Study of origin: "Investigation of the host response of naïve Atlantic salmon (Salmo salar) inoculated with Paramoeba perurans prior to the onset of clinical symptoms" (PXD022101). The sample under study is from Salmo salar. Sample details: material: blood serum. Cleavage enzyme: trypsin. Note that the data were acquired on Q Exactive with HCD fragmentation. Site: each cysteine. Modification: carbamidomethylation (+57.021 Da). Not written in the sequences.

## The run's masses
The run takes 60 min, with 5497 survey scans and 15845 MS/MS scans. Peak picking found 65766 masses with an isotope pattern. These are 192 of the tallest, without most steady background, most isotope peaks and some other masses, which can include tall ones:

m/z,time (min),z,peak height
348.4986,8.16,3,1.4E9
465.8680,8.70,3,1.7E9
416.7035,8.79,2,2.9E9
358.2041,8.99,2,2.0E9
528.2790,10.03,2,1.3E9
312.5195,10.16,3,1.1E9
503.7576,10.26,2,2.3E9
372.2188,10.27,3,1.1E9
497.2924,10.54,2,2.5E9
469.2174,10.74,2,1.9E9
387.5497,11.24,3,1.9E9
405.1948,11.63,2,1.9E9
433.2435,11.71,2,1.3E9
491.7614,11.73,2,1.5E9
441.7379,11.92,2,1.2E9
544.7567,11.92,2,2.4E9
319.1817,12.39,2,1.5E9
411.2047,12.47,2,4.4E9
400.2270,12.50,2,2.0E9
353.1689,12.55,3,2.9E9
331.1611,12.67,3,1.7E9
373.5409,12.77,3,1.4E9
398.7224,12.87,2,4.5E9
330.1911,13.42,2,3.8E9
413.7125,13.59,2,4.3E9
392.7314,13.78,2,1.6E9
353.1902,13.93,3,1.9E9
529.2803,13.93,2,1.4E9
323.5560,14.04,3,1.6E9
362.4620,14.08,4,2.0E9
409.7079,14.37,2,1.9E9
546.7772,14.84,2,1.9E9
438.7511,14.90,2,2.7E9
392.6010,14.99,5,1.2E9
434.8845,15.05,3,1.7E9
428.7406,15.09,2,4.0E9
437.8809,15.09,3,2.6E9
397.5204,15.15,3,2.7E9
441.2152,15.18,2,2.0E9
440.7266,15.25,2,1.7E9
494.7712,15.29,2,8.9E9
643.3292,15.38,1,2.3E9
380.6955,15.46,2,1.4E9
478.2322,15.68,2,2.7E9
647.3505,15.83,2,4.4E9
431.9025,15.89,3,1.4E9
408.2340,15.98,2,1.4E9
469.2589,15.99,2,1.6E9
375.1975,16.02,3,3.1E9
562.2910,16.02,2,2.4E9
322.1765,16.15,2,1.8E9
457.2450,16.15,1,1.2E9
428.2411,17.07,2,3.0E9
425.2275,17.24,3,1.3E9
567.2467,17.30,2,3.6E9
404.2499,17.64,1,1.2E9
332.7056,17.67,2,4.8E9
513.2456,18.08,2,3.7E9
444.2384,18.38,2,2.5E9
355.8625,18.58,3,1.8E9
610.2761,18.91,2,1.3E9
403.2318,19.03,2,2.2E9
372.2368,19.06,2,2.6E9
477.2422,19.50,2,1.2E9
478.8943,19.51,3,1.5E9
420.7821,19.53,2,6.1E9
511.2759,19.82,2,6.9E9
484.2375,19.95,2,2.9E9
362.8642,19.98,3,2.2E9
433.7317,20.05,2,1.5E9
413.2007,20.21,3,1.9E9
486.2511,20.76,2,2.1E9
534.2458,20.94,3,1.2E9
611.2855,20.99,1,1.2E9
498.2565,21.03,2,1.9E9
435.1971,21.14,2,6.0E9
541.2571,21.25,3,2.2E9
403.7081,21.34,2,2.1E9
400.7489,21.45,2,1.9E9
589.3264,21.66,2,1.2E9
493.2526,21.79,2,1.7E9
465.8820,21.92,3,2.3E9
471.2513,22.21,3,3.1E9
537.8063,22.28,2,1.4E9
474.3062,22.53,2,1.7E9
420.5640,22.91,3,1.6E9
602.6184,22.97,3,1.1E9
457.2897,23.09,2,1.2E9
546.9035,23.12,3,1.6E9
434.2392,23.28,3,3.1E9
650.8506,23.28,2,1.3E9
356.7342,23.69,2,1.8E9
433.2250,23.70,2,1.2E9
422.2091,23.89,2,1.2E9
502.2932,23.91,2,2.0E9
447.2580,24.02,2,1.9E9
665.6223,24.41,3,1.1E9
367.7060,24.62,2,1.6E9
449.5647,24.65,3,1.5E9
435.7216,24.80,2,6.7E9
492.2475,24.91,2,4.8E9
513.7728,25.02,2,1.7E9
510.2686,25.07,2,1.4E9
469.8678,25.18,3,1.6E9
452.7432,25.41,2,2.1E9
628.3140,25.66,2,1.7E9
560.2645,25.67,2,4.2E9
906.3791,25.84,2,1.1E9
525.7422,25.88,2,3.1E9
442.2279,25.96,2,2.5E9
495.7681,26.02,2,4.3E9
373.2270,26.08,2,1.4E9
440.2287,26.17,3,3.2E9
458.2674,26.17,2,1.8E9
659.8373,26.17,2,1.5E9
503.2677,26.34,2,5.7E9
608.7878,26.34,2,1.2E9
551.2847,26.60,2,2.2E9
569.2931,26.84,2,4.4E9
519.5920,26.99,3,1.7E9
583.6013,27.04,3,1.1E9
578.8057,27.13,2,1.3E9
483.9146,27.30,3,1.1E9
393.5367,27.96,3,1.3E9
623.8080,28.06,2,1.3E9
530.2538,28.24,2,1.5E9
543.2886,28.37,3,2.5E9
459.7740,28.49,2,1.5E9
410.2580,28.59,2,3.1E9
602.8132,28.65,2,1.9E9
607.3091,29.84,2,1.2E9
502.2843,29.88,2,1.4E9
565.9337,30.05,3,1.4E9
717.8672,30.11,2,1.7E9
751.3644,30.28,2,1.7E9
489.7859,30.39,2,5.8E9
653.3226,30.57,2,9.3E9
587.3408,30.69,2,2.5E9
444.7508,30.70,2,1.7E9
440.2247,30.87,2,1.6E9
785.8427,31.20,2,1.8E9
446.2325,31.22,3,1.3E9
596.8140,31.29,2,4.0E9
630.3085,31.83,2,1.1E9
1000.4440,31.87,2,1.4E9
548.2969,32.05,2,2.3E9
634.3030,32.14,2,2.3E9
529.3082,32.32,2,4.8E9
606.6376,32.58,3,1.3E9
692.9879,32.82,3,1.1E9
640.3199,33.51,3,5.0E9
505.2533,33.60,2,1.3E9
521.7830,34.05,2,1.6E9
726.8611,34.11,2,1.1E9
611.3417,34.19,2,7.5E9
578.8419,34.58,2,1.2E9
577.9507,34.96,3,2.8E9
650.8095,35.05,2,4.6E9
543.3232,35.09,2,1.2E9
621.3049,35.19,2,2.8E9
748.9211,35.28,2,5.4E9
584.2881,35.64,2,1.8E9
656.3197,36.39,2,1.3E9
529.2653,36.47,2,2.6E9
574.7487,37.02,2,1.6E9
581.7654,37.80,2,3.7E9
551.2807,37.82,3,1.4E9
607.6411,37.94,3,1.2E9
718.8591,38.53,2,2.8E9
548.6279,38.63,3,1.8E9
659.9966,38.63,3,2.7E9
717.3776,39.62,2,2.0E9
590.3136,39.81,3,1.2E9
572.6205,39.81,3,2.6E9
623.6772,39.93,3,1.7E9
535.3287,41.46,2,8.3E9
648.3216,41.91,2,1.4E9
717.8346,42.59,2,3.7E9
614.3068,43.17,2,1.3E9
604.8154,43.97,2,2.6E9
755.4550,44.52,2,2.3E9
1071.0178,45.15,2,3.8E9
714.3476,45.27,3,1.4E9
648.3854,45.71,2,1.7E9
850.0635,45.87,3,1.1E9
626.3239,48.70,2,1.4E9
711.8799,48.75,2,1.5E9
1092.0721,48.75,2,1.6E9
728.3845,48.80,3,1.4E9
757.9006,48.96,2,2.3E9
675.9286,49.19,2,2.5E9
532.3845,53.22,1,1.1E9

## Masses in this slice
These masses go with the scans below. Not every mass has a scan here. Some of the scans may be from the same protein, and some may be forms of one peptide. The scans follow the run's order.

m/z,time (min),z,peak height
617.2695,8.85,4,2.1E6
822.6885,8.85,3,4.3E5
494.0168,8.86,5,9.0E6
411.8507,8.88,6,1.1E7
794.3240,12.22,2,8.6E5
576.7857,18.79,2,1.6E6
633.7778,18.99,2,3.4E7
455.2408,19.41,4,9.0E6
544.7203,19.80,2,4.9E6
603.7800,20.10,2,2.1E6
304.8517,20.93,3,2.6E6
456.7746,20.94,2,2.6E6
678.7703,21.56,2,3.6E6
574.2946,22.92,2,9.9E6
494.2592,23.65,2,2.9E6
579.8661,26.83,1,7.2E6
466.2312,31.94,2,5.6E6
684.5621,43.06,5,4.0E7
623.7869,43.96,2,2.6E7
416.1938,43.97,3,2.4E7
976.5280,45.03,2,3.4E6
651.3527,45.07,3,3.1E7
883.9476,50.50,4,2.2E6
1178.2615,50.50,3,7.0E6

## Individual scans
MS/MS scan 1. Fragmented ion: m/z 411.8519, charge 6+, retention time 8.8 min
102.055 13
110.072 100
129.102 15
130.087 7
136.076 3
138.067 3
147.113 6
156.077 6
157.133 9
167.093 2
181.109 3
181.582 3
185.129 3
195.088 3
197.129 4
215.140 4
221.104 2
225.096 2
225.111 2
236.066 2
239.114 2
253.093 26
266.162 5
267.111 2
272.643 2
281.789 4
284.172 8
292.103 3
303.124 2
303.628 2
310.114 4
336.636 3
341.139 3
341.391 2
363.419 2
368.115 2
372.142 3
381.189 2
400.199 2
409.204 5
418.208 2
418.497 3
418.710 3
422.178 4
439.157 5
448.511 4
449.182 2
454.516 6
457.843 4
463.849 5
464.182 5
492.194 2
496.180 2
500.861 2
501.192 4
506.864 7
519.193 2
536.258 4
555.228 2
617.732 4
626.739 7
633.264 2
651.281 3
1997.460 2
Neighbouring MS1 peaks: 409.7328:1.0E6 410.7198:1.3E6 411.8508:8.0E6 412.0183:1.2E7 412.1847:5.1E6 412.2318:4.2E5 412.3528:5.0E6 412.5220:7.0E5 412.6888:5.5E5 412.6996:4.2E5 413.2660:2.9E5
Likeliest peptide: HDGEGHTHEHDHELALDHDHK
Probability correct: 0.90
Also possible: none close
Protein: Fetuin B (fetub, A0A1S3KK24)
Annotation: 102.06: imm E, 110.07: imm H, 129.10: y1-H2O, 130.09: y1-NH3, 147.11: y1, 157.13: LA-CO internal, 167.09: GH-CO internal, 185.13: LA internal, 195.09: GH internal, 221.10: HT-H2O internal, 225.10: a2, 239.11: HT internal, 253.09: b2, 266.16: y2-H2O, 267.11: HE internal, 284.17: y2, 292.10: b3-H2O, 310.11: b3, 381.19: y3-H2O, 409.20: y7-H2O²⁺, 418.21: y7²⁺, 439.16: b4, 463.85: b12³⁺, 464.18: b12³⁺+i, 496.18: b5, 506.86: b13³⁺, 519.19: HEHD internal, 536.26: y4, 617.73: b11-H2O²⁺, 626.74: b11²⁺, 651.28: y5

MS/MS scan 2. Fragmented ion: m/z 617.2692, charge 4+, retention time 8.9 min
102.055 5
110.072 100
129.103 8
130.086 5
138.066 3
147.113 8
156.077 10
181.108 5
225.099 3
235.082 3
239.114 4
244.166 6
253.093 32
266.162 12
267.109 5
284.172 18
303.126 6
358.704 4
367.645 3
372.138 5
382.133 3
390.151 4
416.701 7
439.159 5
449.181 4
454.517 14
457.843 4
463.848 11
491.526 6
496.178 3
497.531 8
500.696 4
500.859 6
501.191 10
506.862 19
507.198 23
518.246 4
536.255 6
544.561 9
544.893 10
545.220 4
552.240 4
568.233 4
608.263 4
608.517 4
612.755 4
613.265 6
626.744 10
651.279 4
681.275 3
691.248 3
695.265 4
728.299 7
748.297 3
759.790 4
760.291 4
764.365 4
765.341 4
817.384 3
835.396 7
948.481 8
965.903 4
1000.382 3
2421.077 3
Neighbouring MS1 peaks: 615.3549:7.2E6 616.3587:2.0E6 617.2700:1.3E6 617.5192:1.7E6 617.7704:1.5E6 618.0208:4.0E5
Same neutral mass as scan 1, in a different charge state and at about the same time. Shared peaks include scan 1's b5, b11²⁺, b12³⁺, b13³⁺, y1, y2, y4 and y5.
Likeliest peptide: HDGEGHTHEHDHELALDHDHK
Probability correct: 0.99
Also possible: none close
Protein: Fetuin B (fetub, A0A1S3KK24)
Annotation: 102.06: imm E, 110.07: imm H, 129.10: y1-H2O, 130.09: y1-NH3, 147.11: y1, 225.10: a2, 235.08: b2-H2O, 239.11: HT internal, 253.09: b2, 266.16: y2-H2O, 267.11: HE internal, 284.17: y2, 367.65: b7²⁺, 382.13: EHD internal, 390.15: HDH internal, 439.16: b4, 463.85: b12³⁺, 496.18: b5, 500.70: b9²⁺, 506.86: b13³⁺, 507.20: b13³⁺+i, 518.25: y4-H2O, 536.26: y4, 544.56: b14³⁺, 544.89: b14³⁺+i, 568.23: b15³⁺, 612.76: precursor-H2O⁴⁺, 626.74: b11²⁺, 651.28: y5, 695.27: b12²⁺, 728.30: b19³⁺, 759.79: b13²⁺, 760.29: b13²⁺+i, 764.37: y6, 817.38: y7-H2O, 835.40: y7, 948.48: y8, 965.90: b17²⁺, 1000.38: b9

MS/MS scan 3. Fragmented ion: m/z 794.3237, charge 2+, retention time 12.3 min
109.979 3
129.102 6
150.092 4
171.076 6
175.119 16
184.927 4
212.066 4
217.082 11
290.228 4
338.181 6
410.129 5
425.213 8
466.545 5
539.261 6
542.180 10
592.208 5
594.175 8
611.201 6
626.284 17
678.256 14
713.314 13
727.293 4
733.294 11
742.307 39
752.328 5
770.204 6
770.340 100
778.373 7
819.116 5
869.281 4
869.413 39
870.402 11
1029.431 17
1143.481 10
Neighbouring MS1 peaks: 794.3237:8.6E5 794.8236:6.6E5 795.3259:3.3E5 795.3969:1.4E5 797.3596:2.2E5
Likeliest peptide: TDGGNNCVGSSNSYR
Probability correct: 0.99
Also possible: none close
Protein: Papilin-like (LOC106571140, A0A1S3M8B9)
Annotation: 175.12: y1, 217.08: b2, 338.18: y2, 425.21: y3, 539.26: y4, 542.18: b6-NH3, 626.28: y5, 713.31: y6, 752.33: y7-H2O, 770.34: y7, 869.41: y8, 1029.43: y9, 1143.48: y10

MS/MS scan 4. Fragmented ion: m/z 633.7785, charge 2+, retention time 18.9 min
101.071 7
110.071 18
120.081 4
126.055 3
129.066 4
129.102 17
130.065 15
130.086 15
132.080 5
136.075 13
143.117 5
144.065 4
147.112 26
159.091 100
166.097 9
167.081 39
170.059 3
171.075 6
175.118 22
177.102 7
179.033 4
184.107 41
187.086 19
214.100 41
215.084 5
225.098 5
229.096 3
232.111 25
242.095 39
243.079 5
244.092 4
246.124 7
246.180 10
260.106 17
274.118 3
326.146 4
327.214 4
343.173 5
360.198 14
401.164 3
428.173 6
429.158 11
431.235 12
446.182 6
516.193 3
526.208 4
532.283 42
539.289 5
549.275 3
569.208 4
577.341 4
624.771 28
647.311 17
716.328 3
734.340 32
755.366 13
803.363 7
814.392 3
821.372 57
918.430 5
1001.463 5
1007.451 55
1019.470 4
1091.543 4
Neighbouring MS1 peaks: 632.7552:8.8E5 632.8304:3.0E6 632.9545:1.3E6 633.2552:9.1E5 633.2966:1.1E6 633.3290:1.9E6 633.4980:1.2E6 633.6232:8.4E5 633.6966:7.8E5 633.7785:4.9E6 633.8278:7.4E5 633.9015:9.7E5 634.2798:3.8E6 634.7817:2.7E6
Likeliest peptide: QMWSSDTAGQR
Probability correct: 0.99
Also possible: none close
Protein: Mannose-specific lectin (LOC106597230, A0A1S3QW80)
Annotation: 101.07: a1, 129.07: AG internal, 159.09: imm W, 175.12: y1, 232.11: a2, 242.10: b2-H2O, 243.08: b2-NH3, 246.12: WS-CO internal, 260.11: b2, 274.12: WS internal, 343.17: y3-NH3, 360.20: y3, 428.17: b3-H2O, 429.16: b3-NH3, 431.24: y4, 446.18: b3, 516.19: b4-NH3, 532.28: y5, 624.77: precursor-H2O²⁺, 647.31: y6, 716.33: y7-H2O, 734.34: y7, 803.36: y8-H2O, 821.37: y8, 1007.45: y9
Another precursor seems to contribute: GLRPDTDYTVK/2 at m/z 632.83, with 147.11: y1, 246.18: y2, 327.21: b3, 539.29: b5, 755.37: b7, 918.43: b8, 1019.47: b9

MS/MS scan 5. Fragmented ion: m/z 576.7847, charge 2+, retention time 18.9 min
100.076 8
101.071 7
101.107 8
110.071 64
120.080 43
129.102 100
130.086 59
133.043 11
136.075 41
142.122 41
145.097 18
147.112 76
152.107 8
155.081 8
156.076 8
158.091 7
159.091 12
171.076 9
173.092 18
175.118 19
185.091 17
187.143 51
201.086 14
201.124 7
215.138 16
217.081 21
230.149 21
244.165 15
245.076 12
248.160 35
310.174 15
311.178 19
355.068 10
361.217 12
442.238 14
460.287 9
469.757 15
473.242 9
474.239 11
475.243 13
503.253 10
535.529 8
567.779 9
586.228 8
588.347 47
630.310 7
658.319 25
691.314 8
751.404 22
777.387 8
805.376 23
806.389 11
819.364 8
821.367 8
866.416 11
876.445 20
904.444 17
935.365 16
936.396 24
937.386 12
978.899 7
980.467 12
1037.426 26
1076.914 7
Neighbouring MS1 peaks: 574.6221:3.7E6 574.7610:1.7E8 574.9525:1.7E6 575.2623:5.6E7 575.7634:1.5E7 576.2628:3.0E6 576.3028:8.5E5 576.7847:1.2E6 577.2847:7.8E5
Likeliest peptide: ATNDYGAVVSR
Probability correct: 0.99
Also possible: none close
Protein: Contactin-1a (LOC106561641, A0A1S3KRP3)
Annotation: 136.08: imm Y, 145.10: a2, 155.08: b2-H2O, 158.09: y1-NH3, 173.09: b2, 175.12: y1, 361.22: y3, 460.29: y4, 567.78: precursor-H2O²⁺, 588.35: y6, 751.40: y7, 980.47: y9

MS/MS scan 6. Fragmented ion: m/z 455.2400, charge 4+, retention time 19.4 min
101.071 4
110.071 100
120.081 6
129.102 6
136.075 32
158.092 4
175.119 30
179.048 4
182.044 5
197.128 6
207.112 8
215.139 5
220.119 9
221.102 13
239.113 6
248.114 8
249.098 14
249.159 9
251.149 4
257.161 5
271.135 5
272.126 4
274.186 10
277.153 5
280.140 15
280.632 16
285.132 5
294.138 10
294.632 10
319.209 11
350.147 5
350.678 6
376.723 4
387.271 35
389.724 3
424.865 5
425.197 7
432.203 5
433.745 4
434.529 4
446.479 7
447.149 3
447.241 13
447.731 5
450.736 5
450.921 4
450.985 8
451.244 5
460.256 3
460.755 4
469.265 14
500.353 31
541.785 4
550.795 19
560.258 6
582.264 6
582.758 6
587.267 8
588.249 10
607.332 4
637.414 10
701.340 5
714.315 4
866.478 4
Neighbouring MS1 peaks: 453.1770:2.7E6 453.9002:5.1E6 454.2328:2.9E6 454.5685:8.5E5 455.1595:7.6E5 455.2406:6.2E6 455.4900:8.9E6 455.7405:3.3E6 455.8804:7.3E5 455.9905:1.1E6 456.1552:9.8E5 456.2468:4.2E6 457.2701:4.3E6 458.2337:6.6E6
Likeliest peptide: QHTTHLYANDHLIVR
Probability correct: 0.99
Also possible: none close
Protein: protein-glutamine gamma-glutamyltransferase (F13A, C0H9Z9)
Annotation: 101.07: a1, 110.07: imm H, 136.08: imm Y, 158.09: y1-NH3, 175.12: y1, 221.10: HT-H2O internal, 239.11: HT internal, 248.11: b2-H2O, 249.10: b2-NH3, 249.16: LY-CO internal, 251.15: HL internal, 257.16: y2-NH3, 274.19: y2, 277.15: LY internal, 294.14: b5-H2O²⁺, 294.63: b5-NH3²⁺, 319.21: y5²⁺, 350.15: b3-NH3, 350.68: b6-H2O²⁺, 376.72: y6²⁺, 387.27: y3, 433.75: y7²⁺, 450.74: precursor-H2O⁴⁺, 450.99: precursor-NH3⁴⁺, 460.26: y8-H2O²⁺, 460.76: y8-NH3²⁺, 469.27: y8²⁺, 500.35: y4, 541.79: y9-H2O²⁺, 550.80: y9²⁺, 582.26: b10-H2O²⁺, 582.76: b10-NH3²⁺, 587.27: b5-H2O, 588.25: b5-NH3, 607.33: y10²⁺, 637.41: y5, 701.34: b6-NH3, 866.48: y7

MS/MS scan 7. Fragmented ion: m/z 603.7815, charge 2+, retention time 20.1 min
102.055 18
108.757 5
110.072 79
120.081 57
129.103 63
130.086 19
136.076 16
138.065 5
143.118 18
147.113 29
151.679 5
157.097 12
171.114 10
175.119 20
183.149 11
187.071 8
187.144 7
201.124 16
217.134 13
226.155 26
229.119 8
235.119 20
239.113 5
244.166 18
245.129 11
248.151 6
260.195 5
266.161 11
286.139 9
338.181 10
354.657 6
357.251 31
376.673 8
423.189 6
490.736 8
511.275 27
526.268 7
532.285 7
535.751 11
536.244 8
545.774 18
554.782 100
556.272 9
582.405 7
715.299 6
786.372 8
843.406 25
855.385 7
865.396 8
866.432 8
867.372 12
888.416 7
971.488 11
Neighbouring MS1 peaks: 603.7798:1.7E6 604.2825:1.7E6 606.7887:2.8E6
Likeliest peptide: no reliable match

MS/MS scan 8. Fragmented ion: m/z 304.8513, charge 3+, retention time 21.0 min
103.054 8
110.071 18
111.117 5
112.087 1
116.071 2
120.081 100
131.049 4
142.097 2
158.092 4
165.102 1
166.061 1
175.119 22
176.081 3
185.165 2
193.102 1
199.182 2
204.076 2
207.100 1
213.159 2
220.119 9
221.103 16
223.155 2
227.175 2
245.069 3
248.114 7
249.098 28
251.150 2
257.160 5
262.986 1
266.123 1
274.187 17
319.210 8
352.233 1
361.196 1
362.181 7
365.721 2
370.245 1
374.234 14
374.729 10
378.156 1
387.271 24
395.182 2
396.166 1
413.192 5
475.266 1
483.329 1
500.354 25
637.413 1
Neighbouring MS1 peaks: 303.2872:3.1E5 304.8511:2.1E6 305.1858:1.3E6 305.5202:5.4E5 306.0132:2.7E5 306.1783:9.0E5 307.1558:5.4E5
Likeliest peptide: FQHLLVR
Probability correct: 0.99
Also possible: none close
Protein: Uncharacterized protein (LOC106570873, A0ABM3CXL7)
Annotation: 110.07: imm H, 112.09: imm R-NH3, 120.08: imm F, 158.09: y1-NH3, 175.12: y1, 185.17: LV-CO internal, 207.10: b3²⁺, 213.16: LV internal, 223.16: HL-CO internal, 227.18: LL internal, 251.15: HL internal, 257.16: y2-NH3, 266.12: QH internal, 274.19: y2, 319.21: y5²⁺, 370.25: y3-NH3, 374.73: y6-NH3²⁺, 387.27: y3, 395.18: b3-H2O, 396.17: b3-NH3, 413.19: b3, 483.33: y4-NH3, 500.35: y4, 637.41: y5

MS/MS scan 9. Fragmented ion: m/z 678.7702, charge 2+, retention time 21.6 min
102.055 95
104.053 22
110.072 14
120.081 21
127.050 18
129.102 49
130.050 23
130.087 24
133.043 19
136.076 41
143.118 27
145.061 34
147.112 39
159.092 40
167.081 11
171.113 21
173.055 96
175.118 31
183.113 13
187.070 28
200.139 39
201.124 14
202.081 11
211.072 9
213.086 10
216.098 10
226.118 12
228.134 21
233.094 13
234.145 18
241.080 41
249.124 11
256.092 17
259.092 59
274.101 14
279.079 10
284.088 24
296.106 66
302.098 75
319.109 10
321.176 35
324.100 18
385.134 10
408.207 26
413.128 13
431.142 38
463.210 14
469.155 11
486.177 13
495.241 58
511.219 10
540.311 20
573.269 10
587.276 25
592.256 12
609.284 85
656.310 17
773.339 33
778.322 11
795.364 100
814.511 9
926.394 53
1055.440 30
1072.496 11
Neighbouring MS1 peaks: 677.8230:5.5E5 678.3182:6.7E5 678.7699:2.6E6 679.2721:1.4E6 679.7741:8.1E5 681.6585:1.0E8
Likeliest peptide: DGEEMWNSSSSK
Probability correct: 0.99
Also possible: none close
Protein: Mannose-specific lectin (LOC106597230, A0A1S3QW80)
Annotation: 102.06: imm E, 104.05: imm M, 129.10: y1-H2O, 130.09: y1-NH3, 145.06: a2, 147.11: y1, 159.09: imm W, 173.06: b2, 187.07: GE internal, 202.08: NS internal, 234.15: y2, 241.08: EE-H2O internal, 259.09: EE internal, 274.10: a3, 284.09: b3-H2O, 302.10: b3, 321.18: y3, 408.21: y4, 413.13: b4-H2O, 431.14: b4, 495.24: y5, 592.26: y6-NH3, 609.28: y6, 795.36: y7, 926.39: y8, 1055.44: y9

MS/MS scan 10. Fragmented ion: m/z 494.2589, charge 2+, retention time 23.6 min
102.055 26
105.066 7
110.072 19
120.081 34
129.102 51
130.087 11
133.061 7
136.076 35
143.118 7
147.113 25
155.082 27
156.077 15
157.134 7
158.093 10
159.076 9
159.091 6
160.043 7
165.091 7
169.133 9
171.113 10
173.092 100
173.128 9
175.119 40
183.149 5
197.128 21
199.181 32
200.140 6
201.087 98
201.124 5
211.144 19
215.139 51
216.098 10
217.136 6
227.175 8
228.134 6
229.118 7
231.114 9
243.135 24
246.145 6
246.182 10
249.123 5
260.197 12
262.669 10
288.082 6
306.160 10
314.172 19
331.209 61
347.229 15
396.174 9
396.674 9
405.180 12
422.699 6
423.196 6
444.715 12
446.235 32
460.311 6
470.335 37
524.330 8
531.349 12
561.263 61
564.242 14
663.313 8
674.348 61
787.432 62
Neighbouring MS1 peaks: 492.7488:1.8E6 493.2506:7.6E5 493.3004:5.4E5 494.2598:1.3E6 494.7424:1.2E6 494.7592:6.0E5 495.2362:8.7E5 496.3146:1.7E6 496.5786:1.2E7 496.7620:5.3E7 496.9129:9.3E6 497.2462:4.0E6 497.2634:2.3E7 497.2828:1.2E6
Likeliest peptide: AELLDDGVR
Probability correct: 0.99
Also possible: none close
Protein: Uncharacterized protein (LOC106570873, A0ABM3CXL7)
Annotation: 102.06: imm E, 158.09: y1-NH3, 173.09: a2, 175.12: y1, 199.18: LL-CO internal, 201.09: b2, 201.12: LD-CO internal, 215.14: EL-CO internal, 227.18: LL internal, 229.12: LD internal, 243.14: EL internal, 288.08: DDG internal, 314.17: b3, 331.21: y3, 446.24: y4, 561.26: y5, 674.35: y6, 787.43: y7

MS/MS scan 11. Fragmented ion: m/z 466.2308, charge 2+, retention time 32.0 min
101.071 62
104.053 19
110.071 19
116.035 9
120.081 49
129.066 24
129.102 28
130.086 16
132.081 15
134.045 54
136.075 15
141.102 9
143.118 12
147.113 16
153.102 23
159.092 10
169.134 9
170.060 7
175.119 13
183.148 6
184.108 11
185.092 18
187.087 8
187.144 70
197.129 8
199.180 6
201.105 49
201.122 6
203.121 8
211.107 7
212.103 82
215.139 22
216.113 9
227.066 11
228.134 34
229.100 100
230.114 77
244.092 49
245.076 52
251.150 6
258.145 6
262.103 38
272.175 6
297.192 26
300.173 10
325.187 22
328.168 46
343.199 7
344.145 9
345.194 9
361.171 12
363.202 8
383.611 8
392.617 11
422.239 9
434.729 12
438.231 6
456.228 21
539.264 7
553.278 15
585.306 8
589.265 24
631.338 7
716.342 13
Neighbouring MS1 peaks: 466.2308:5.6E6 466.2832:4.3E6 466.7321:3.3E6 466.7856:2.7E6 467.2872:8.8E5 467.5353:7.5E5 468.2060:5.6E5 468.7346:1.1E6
Likeliest peptide: GATLPMVQD
Probability correct: 0.99
Also possible: none close
Protein: Fetuin B (fetub, A0A1S3KK24)
Annotation: 101.07: a2, 104.05: imm M, 116.04: y1-H2O, 129.07: b2, 134.05: y1, 187.14: TL-CO internal, 197.13: TL-H2O internal, 201.11: PM-CO internal, 212.10: b3-H2O, 215.14: TL internal, 228.13: VQ internal, 229.10: PM internal, 230.11: b3, 244.09: y2-H2O, 245.08: y2-NH3, 262.10: y2, 325.19: b4-H2O, 328.17: PMV internal, 343.20: b4, 344.15: y3-NH3, 361.17: y3, 422.24: b5-H2O, 456.23: PMVQ internal, 553.28: b6-H2O, 589.27: y5

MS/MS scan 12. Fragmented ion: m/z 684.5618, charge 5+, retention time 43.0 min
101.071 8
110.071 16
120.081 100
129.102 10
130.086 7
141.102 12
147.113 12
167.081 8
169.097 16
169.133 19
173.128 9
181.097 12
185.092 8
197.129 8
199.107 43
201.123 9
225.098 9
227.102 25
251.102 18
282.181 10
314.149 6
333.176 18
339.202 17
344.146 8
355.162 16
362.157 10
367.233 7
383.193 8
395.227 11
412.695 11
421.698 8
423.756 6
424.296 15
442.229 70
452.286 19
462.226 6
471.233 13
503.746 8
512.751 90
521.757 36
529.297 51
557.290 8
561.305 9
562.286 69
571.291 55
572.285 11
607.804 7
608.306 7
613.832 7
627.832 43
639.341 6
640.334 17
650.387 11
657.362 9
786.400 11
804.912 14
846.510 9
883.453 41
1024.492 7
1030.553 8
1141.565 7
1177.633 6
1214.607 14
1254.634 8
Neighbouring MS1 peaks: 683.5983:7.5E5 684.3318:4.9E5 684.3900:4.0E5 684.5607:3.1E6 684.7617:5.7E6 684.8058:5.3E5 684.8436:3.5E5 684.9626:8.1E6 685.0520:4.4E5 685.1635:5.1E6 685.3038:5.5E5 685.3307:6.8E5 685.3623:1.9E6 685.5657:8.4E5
Likeliest peptide: unassigned

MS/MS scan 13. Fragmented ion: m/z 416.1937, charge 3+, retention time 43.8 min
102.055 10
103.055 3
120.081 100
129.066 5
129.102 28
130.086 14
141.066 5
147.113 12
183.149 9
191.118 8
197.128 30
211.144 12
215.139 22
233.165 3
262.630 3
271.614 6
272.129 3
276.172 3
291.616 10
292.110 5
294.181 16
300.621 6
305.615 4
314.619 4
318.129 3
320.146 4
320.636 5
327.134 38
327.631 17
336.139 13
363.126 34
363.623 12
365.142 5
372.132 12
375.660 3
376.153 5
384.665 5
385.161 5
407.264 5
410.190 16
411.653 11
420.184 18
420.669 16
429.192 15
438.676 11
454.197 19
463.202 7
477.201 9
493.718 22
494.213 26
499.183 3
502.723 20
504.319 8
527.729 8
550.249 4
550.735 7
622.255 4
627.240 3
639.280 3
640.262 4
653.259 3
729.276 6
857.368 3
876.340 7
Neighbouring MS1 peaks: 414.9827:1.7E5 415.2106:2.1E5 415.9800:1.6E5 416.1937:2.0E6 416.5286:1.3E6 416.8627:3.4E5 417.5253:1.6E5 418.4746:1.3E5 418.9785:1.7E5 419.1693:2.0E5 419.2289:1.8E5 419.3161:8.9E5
Likeliest peptide: ELFAEDPLFK, carrying a calcium ion in place of two protons (+37.947 Da) at an undetermined site
Probability correct: 0.90
Also possible: none close
Protein: Fetuin B (fetub, A0A1S3KK24)
Annotation: 102.06: a1, 120.08: imm F, 129.10: y1-H2O, 130.09: y1-NH3, 147.11: y1, 183.15: PL-CO internal, 211.14: PL internal, 215.14: a2, 276.17: y2-H2O, 294.18: y2, 320.15: y5-H2O²⁺, 320.64: y5-NH3²⁺, 384.67: y6-H2O²⁺, 385.16: y6-NH3²⁺, 407.26: y3, 410.19: precursor-H2O³⁺, 420.18: y7-H2O²⁺, 420.67: y7-NH3²⁺, 429.19: y7²⁺, 493.72: y8-H2O²⁺, 494.21: y8-NH3²⁺, 502.72: y8²⁺, 504.32: y4, 639.28: y5-H2O, 640.26: y5-NH3, 857.37: y7

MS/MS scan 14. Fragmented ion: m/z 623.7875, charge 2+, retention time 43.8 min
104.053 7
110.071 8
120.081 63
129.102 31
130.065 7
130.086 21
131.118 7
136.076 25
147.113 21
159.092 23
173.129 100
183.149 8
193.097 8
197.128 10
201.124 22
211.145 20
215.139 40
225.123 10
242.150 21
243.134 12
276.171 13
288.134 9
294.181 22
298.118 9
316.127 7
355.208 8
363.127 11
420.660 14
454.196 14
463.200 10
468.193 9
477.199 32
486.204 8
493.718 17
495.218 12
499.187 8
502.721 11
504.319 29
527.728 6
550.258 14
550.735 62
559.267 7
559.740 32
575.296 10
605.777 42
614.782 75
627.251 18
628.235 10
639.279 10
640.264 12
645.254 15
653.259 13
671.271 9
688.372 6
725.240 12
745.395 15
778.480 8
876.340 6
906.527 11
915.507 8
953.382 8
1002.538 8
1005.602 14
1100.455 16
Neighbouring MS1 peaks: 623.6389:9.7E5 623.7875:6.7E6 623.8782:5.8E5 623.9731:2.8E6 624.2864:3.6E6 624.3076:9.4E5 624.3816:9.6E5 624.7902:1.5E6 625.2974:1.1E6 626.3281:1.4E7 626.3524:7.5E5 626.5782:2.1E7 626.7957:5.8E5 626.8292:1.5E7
Same neutral mass as scan 13, at another charge and at about the same time. A modification may sit on another residue here, which would move the fragments between the two sites. Recurring here: scan 13's y1, y2, y4 and y8²⁺.
Likeliest peptide: ELFAEDPLFK plus a calcium ion in place of two protons (+37.947 Da), site not determined
Probability correct: 0.90
Also possible: none close
Protein: Fetuin B (fetub, A0A1S3KK24)
Annotation: 120.08: imm F, 129.10: y1-H2O, 130.09: y1-NH3, 147.11: y1, 215.14: a2, 225.12: b2-H2O, 243.13: b2, 276.17: y2-H2O, 294.18: y2, 493.72: y8-H2O²⁺, 499.19: LFAE(ca) internal, 502.72: y8²⁺, 504.32: y4, 550.26: y9-H2O²⁺, 559.27: y9²⁺, 614.78: precursor-H2O²⁺, 628.24: b5, 725.24: b6-H2O, 953.38: b8, 1100.46: b9

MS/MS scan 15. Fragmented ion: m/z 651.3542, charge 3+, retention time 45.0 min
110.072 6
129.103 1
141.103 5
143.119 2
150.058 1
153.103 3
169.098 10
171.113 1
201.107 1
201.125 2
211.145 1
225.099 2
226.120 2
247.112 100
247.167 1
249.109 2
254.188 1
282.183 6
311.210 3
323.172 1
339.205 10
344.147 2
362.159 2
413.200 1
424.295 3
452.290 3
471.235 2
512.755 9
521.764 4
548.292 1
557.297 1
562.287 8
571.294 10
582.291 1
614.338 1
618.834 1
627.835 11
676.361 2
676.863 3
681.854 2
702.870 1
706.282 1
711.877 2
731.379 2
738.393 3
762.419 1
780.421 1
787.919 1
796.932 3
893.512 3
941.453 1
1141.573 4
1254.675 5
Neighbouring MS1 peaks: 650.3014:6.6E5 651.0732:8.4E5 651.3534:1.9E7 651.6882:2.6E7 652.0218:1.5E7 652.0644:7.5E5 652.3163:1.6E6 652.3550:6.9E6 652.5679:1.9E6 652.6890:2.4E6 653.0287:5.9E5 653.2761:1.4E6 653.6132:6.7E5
Likeliest peptide: SHHPPQGTVTVLPALGLPM
Probability correct: 0.99
Also possible: none close
Protein: Fetuin B (fetub, A0A1S3KK24)
Annotation: 110.07: imm H, 141.10: PA-CO internal, 143.12: LG-CO internal, 150.06: y1, 169.10: PA internal, 171.11: LG internal, 201.13: TV internal, 211.15: LP internal, 225.10: b2, 226.12: PQ internal, 247.11: y2, 282.18: LPA internal, 323.17: PPQ internal, 339.21: PALG internal, 344.15: b3-H2O, 362.16: b3, 452.29: PALGL internal, 471.24: b9²⁺, 512.76: b10-H2O²⁺, 521.76: b10²⁺, 562.29: b11-H2O²⁺, 571.29: b11²⁺, 618.83: b12-H2O²⁺, 627.84: b12²⁺, 676.36: b13²⁺, 676.86: b13²⁺+i, 702.87: b14-H2O²⁺, 711.88: b14²⁺, 787.92: b16-H2O²⁺, 796.93: b16²⁺, 941.45: b9, 1141.57: b11, 1254.68: b12

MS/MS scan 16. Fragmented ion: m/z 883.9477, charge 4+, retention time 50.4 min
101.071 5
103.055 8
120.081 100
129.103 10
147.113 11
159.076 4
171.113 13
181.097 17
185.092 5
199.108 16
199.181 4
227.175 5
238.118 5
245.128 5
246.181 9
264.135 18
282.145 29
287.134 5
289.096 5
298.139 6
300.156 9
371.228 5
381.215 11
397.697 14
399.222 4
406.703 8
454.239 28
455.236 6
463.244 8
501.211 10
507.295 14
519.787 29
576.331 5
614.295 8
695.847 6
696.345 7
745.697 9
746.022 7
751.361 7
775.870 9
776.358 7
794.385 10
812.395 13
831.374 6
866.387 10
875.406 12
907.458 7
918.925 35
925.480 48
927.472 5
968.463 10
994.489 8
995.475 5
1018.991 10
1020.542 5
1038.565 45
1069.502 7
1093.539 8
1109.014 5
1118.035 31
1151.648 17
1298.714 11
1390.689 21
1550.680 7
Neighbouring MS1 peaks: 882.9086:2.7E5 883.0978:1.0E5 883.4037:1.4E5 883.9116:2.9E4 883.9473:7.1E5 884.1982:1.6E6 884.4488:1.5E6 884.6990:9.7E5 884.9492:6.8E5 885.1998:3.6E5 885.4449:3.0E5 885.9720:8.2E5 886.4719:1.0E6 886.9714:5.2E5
Likeliest peptide: IPGMSQPTILLFPTTVSAQCPAEVKDEDNFVK
Probability correct: 0.95
Also possible: none close
Protein: Fetuin B (fetub, A0A1S3KK24)
Annotation: 101.07: imm Q, 120.08: imm F, 129.10: y1-H2O, 147.11: y1, 159.08: SA internal, 171.11: PT-CO internal, 181.10: PT-H2O internal, 199.11: PT internal, 199.18: IL-CO internal, 227.18: IL internal, 245.13: FP internal, 246.18: y2, 282.15: PTT-H2O internal, 287.13: SAQ internal, 289.10: QC internal, 298.14: PAE internal, 300.16: PTT internal, 399.22: PTTV internal, 501.21: PGMSQ internal, 507.30: y4, 614.30: b6, 695.85: y12²⁺, 696.35: y12²⁺+i, 745.70: y20³⁺, 751.36: y6, 775.87: y13²⁺, 794.39: b8-H2O, 812.40: b8, 831.37: y14-NH3²⁺, 866.39: y7, 875.41: y15²⁺, 907.46: b9-H2O, 918.93: y16²⁺, 925.48: b9, 968.46: y17²⁺, 994.49: y8, 1018.99: y18²⁺, 1020.54: b10-H2O, 1038.57: b10, 1069.50: y19²⁺, 1093.54: y9, 1109.01: y20-H2O²⁺, 1118.04: y20²⁺, 1151.65: b11, 1298.71: b12, 1390.69: y12

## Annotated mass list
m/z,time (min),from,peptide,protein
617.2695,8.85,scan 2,HDGEGHTHEHDHELALDHDHK,fetub
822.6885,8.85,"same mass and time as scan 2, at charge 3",HDGEGHTHEHDHELALDHDHK,fetub
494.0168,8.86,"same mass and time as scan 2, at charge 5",HDGEGHTHEHDHELALDHDHK,fetub
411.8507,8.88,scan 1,HDGEGHTHEHDHELALDHDHK,fetub
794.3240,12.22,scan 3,TDGGNNCVGSSNSYR,Papilin-like (A0A1S3M8B9)
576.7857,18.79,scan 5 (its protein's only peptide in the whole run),ATNDYGAVVSR,Contactin-1a (A0A1S3KRP3) (rests on one peptide)
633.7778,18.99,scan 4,QMWSSDTAGQR,Mannose-specific lectin (A0A1S3QW80)
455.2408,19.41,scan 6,QHTTHLYANDHLIVR,F13A
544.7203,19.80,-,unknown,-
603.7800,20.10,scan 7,unknown,-
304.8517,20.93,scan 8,FQHLLVR,Uncharacterized protein (A0ABM3CXL7)
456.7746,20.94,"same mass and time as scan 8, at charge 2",FQHLLVR,Uncharacterized protein (A0ABM3CXL7)
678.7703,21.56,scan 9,DGEEMWNSSSSK,Mannose-specific lectin (A0A1S3QW80)
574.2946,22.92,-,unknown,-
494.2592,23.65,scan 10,AELLDDGVR,Uncharacterized protein (A0ABM3CXL7)
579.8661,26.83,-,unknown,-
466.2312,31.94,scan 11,GATLPMVQD,fetub
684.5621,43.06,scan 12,unknown,-
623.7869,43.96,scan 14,"ELFAEDPLFK plus a calcium ion in place of two protons (+37.947 Da), site not determined",fetub
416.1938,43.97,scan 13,"ELFAEDPLFK and a calcium ion in place of two protons (+37.947 Da), position not fixed by the fragments",fetub
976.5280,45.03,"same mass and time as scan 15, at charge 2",SHHPPQGTVTVLPALGLPM,fetub
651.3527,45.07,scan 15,SHHPPQGTVTVLPALGLPM,fetub
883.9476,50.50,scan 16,IPGMSQPTILLFPTTVSAQCPAEVKDEDNFVK,fetub
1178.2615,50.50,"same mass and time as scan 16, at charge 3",IPGMSQPTILLFPTTVSAQCPAEVKDEDNFVK,fetub

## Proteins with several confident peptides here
- Scans 1, 2, 11, 13, 14, 15 and 16: 5 peptides of Fetuin B (fetub, A0A1S3KK24). These scans cover residues 386-406, 428-446, 460-468 and 471-512 of its 515 residues.
- Scans 4 and 9: 2 peptides of Mannose-specific lectin (LOC106597230, A0A1S3QW80). These scans cover residues 42-52 and 103-114 of its 118 residues.
- Scans 8 and 10: 2 peptides of Uncharacterized protein (LOC106570873, A0ABM3CXL7). These scans cover residues 1017-1025 and 1368-1374 of its 2626 residues.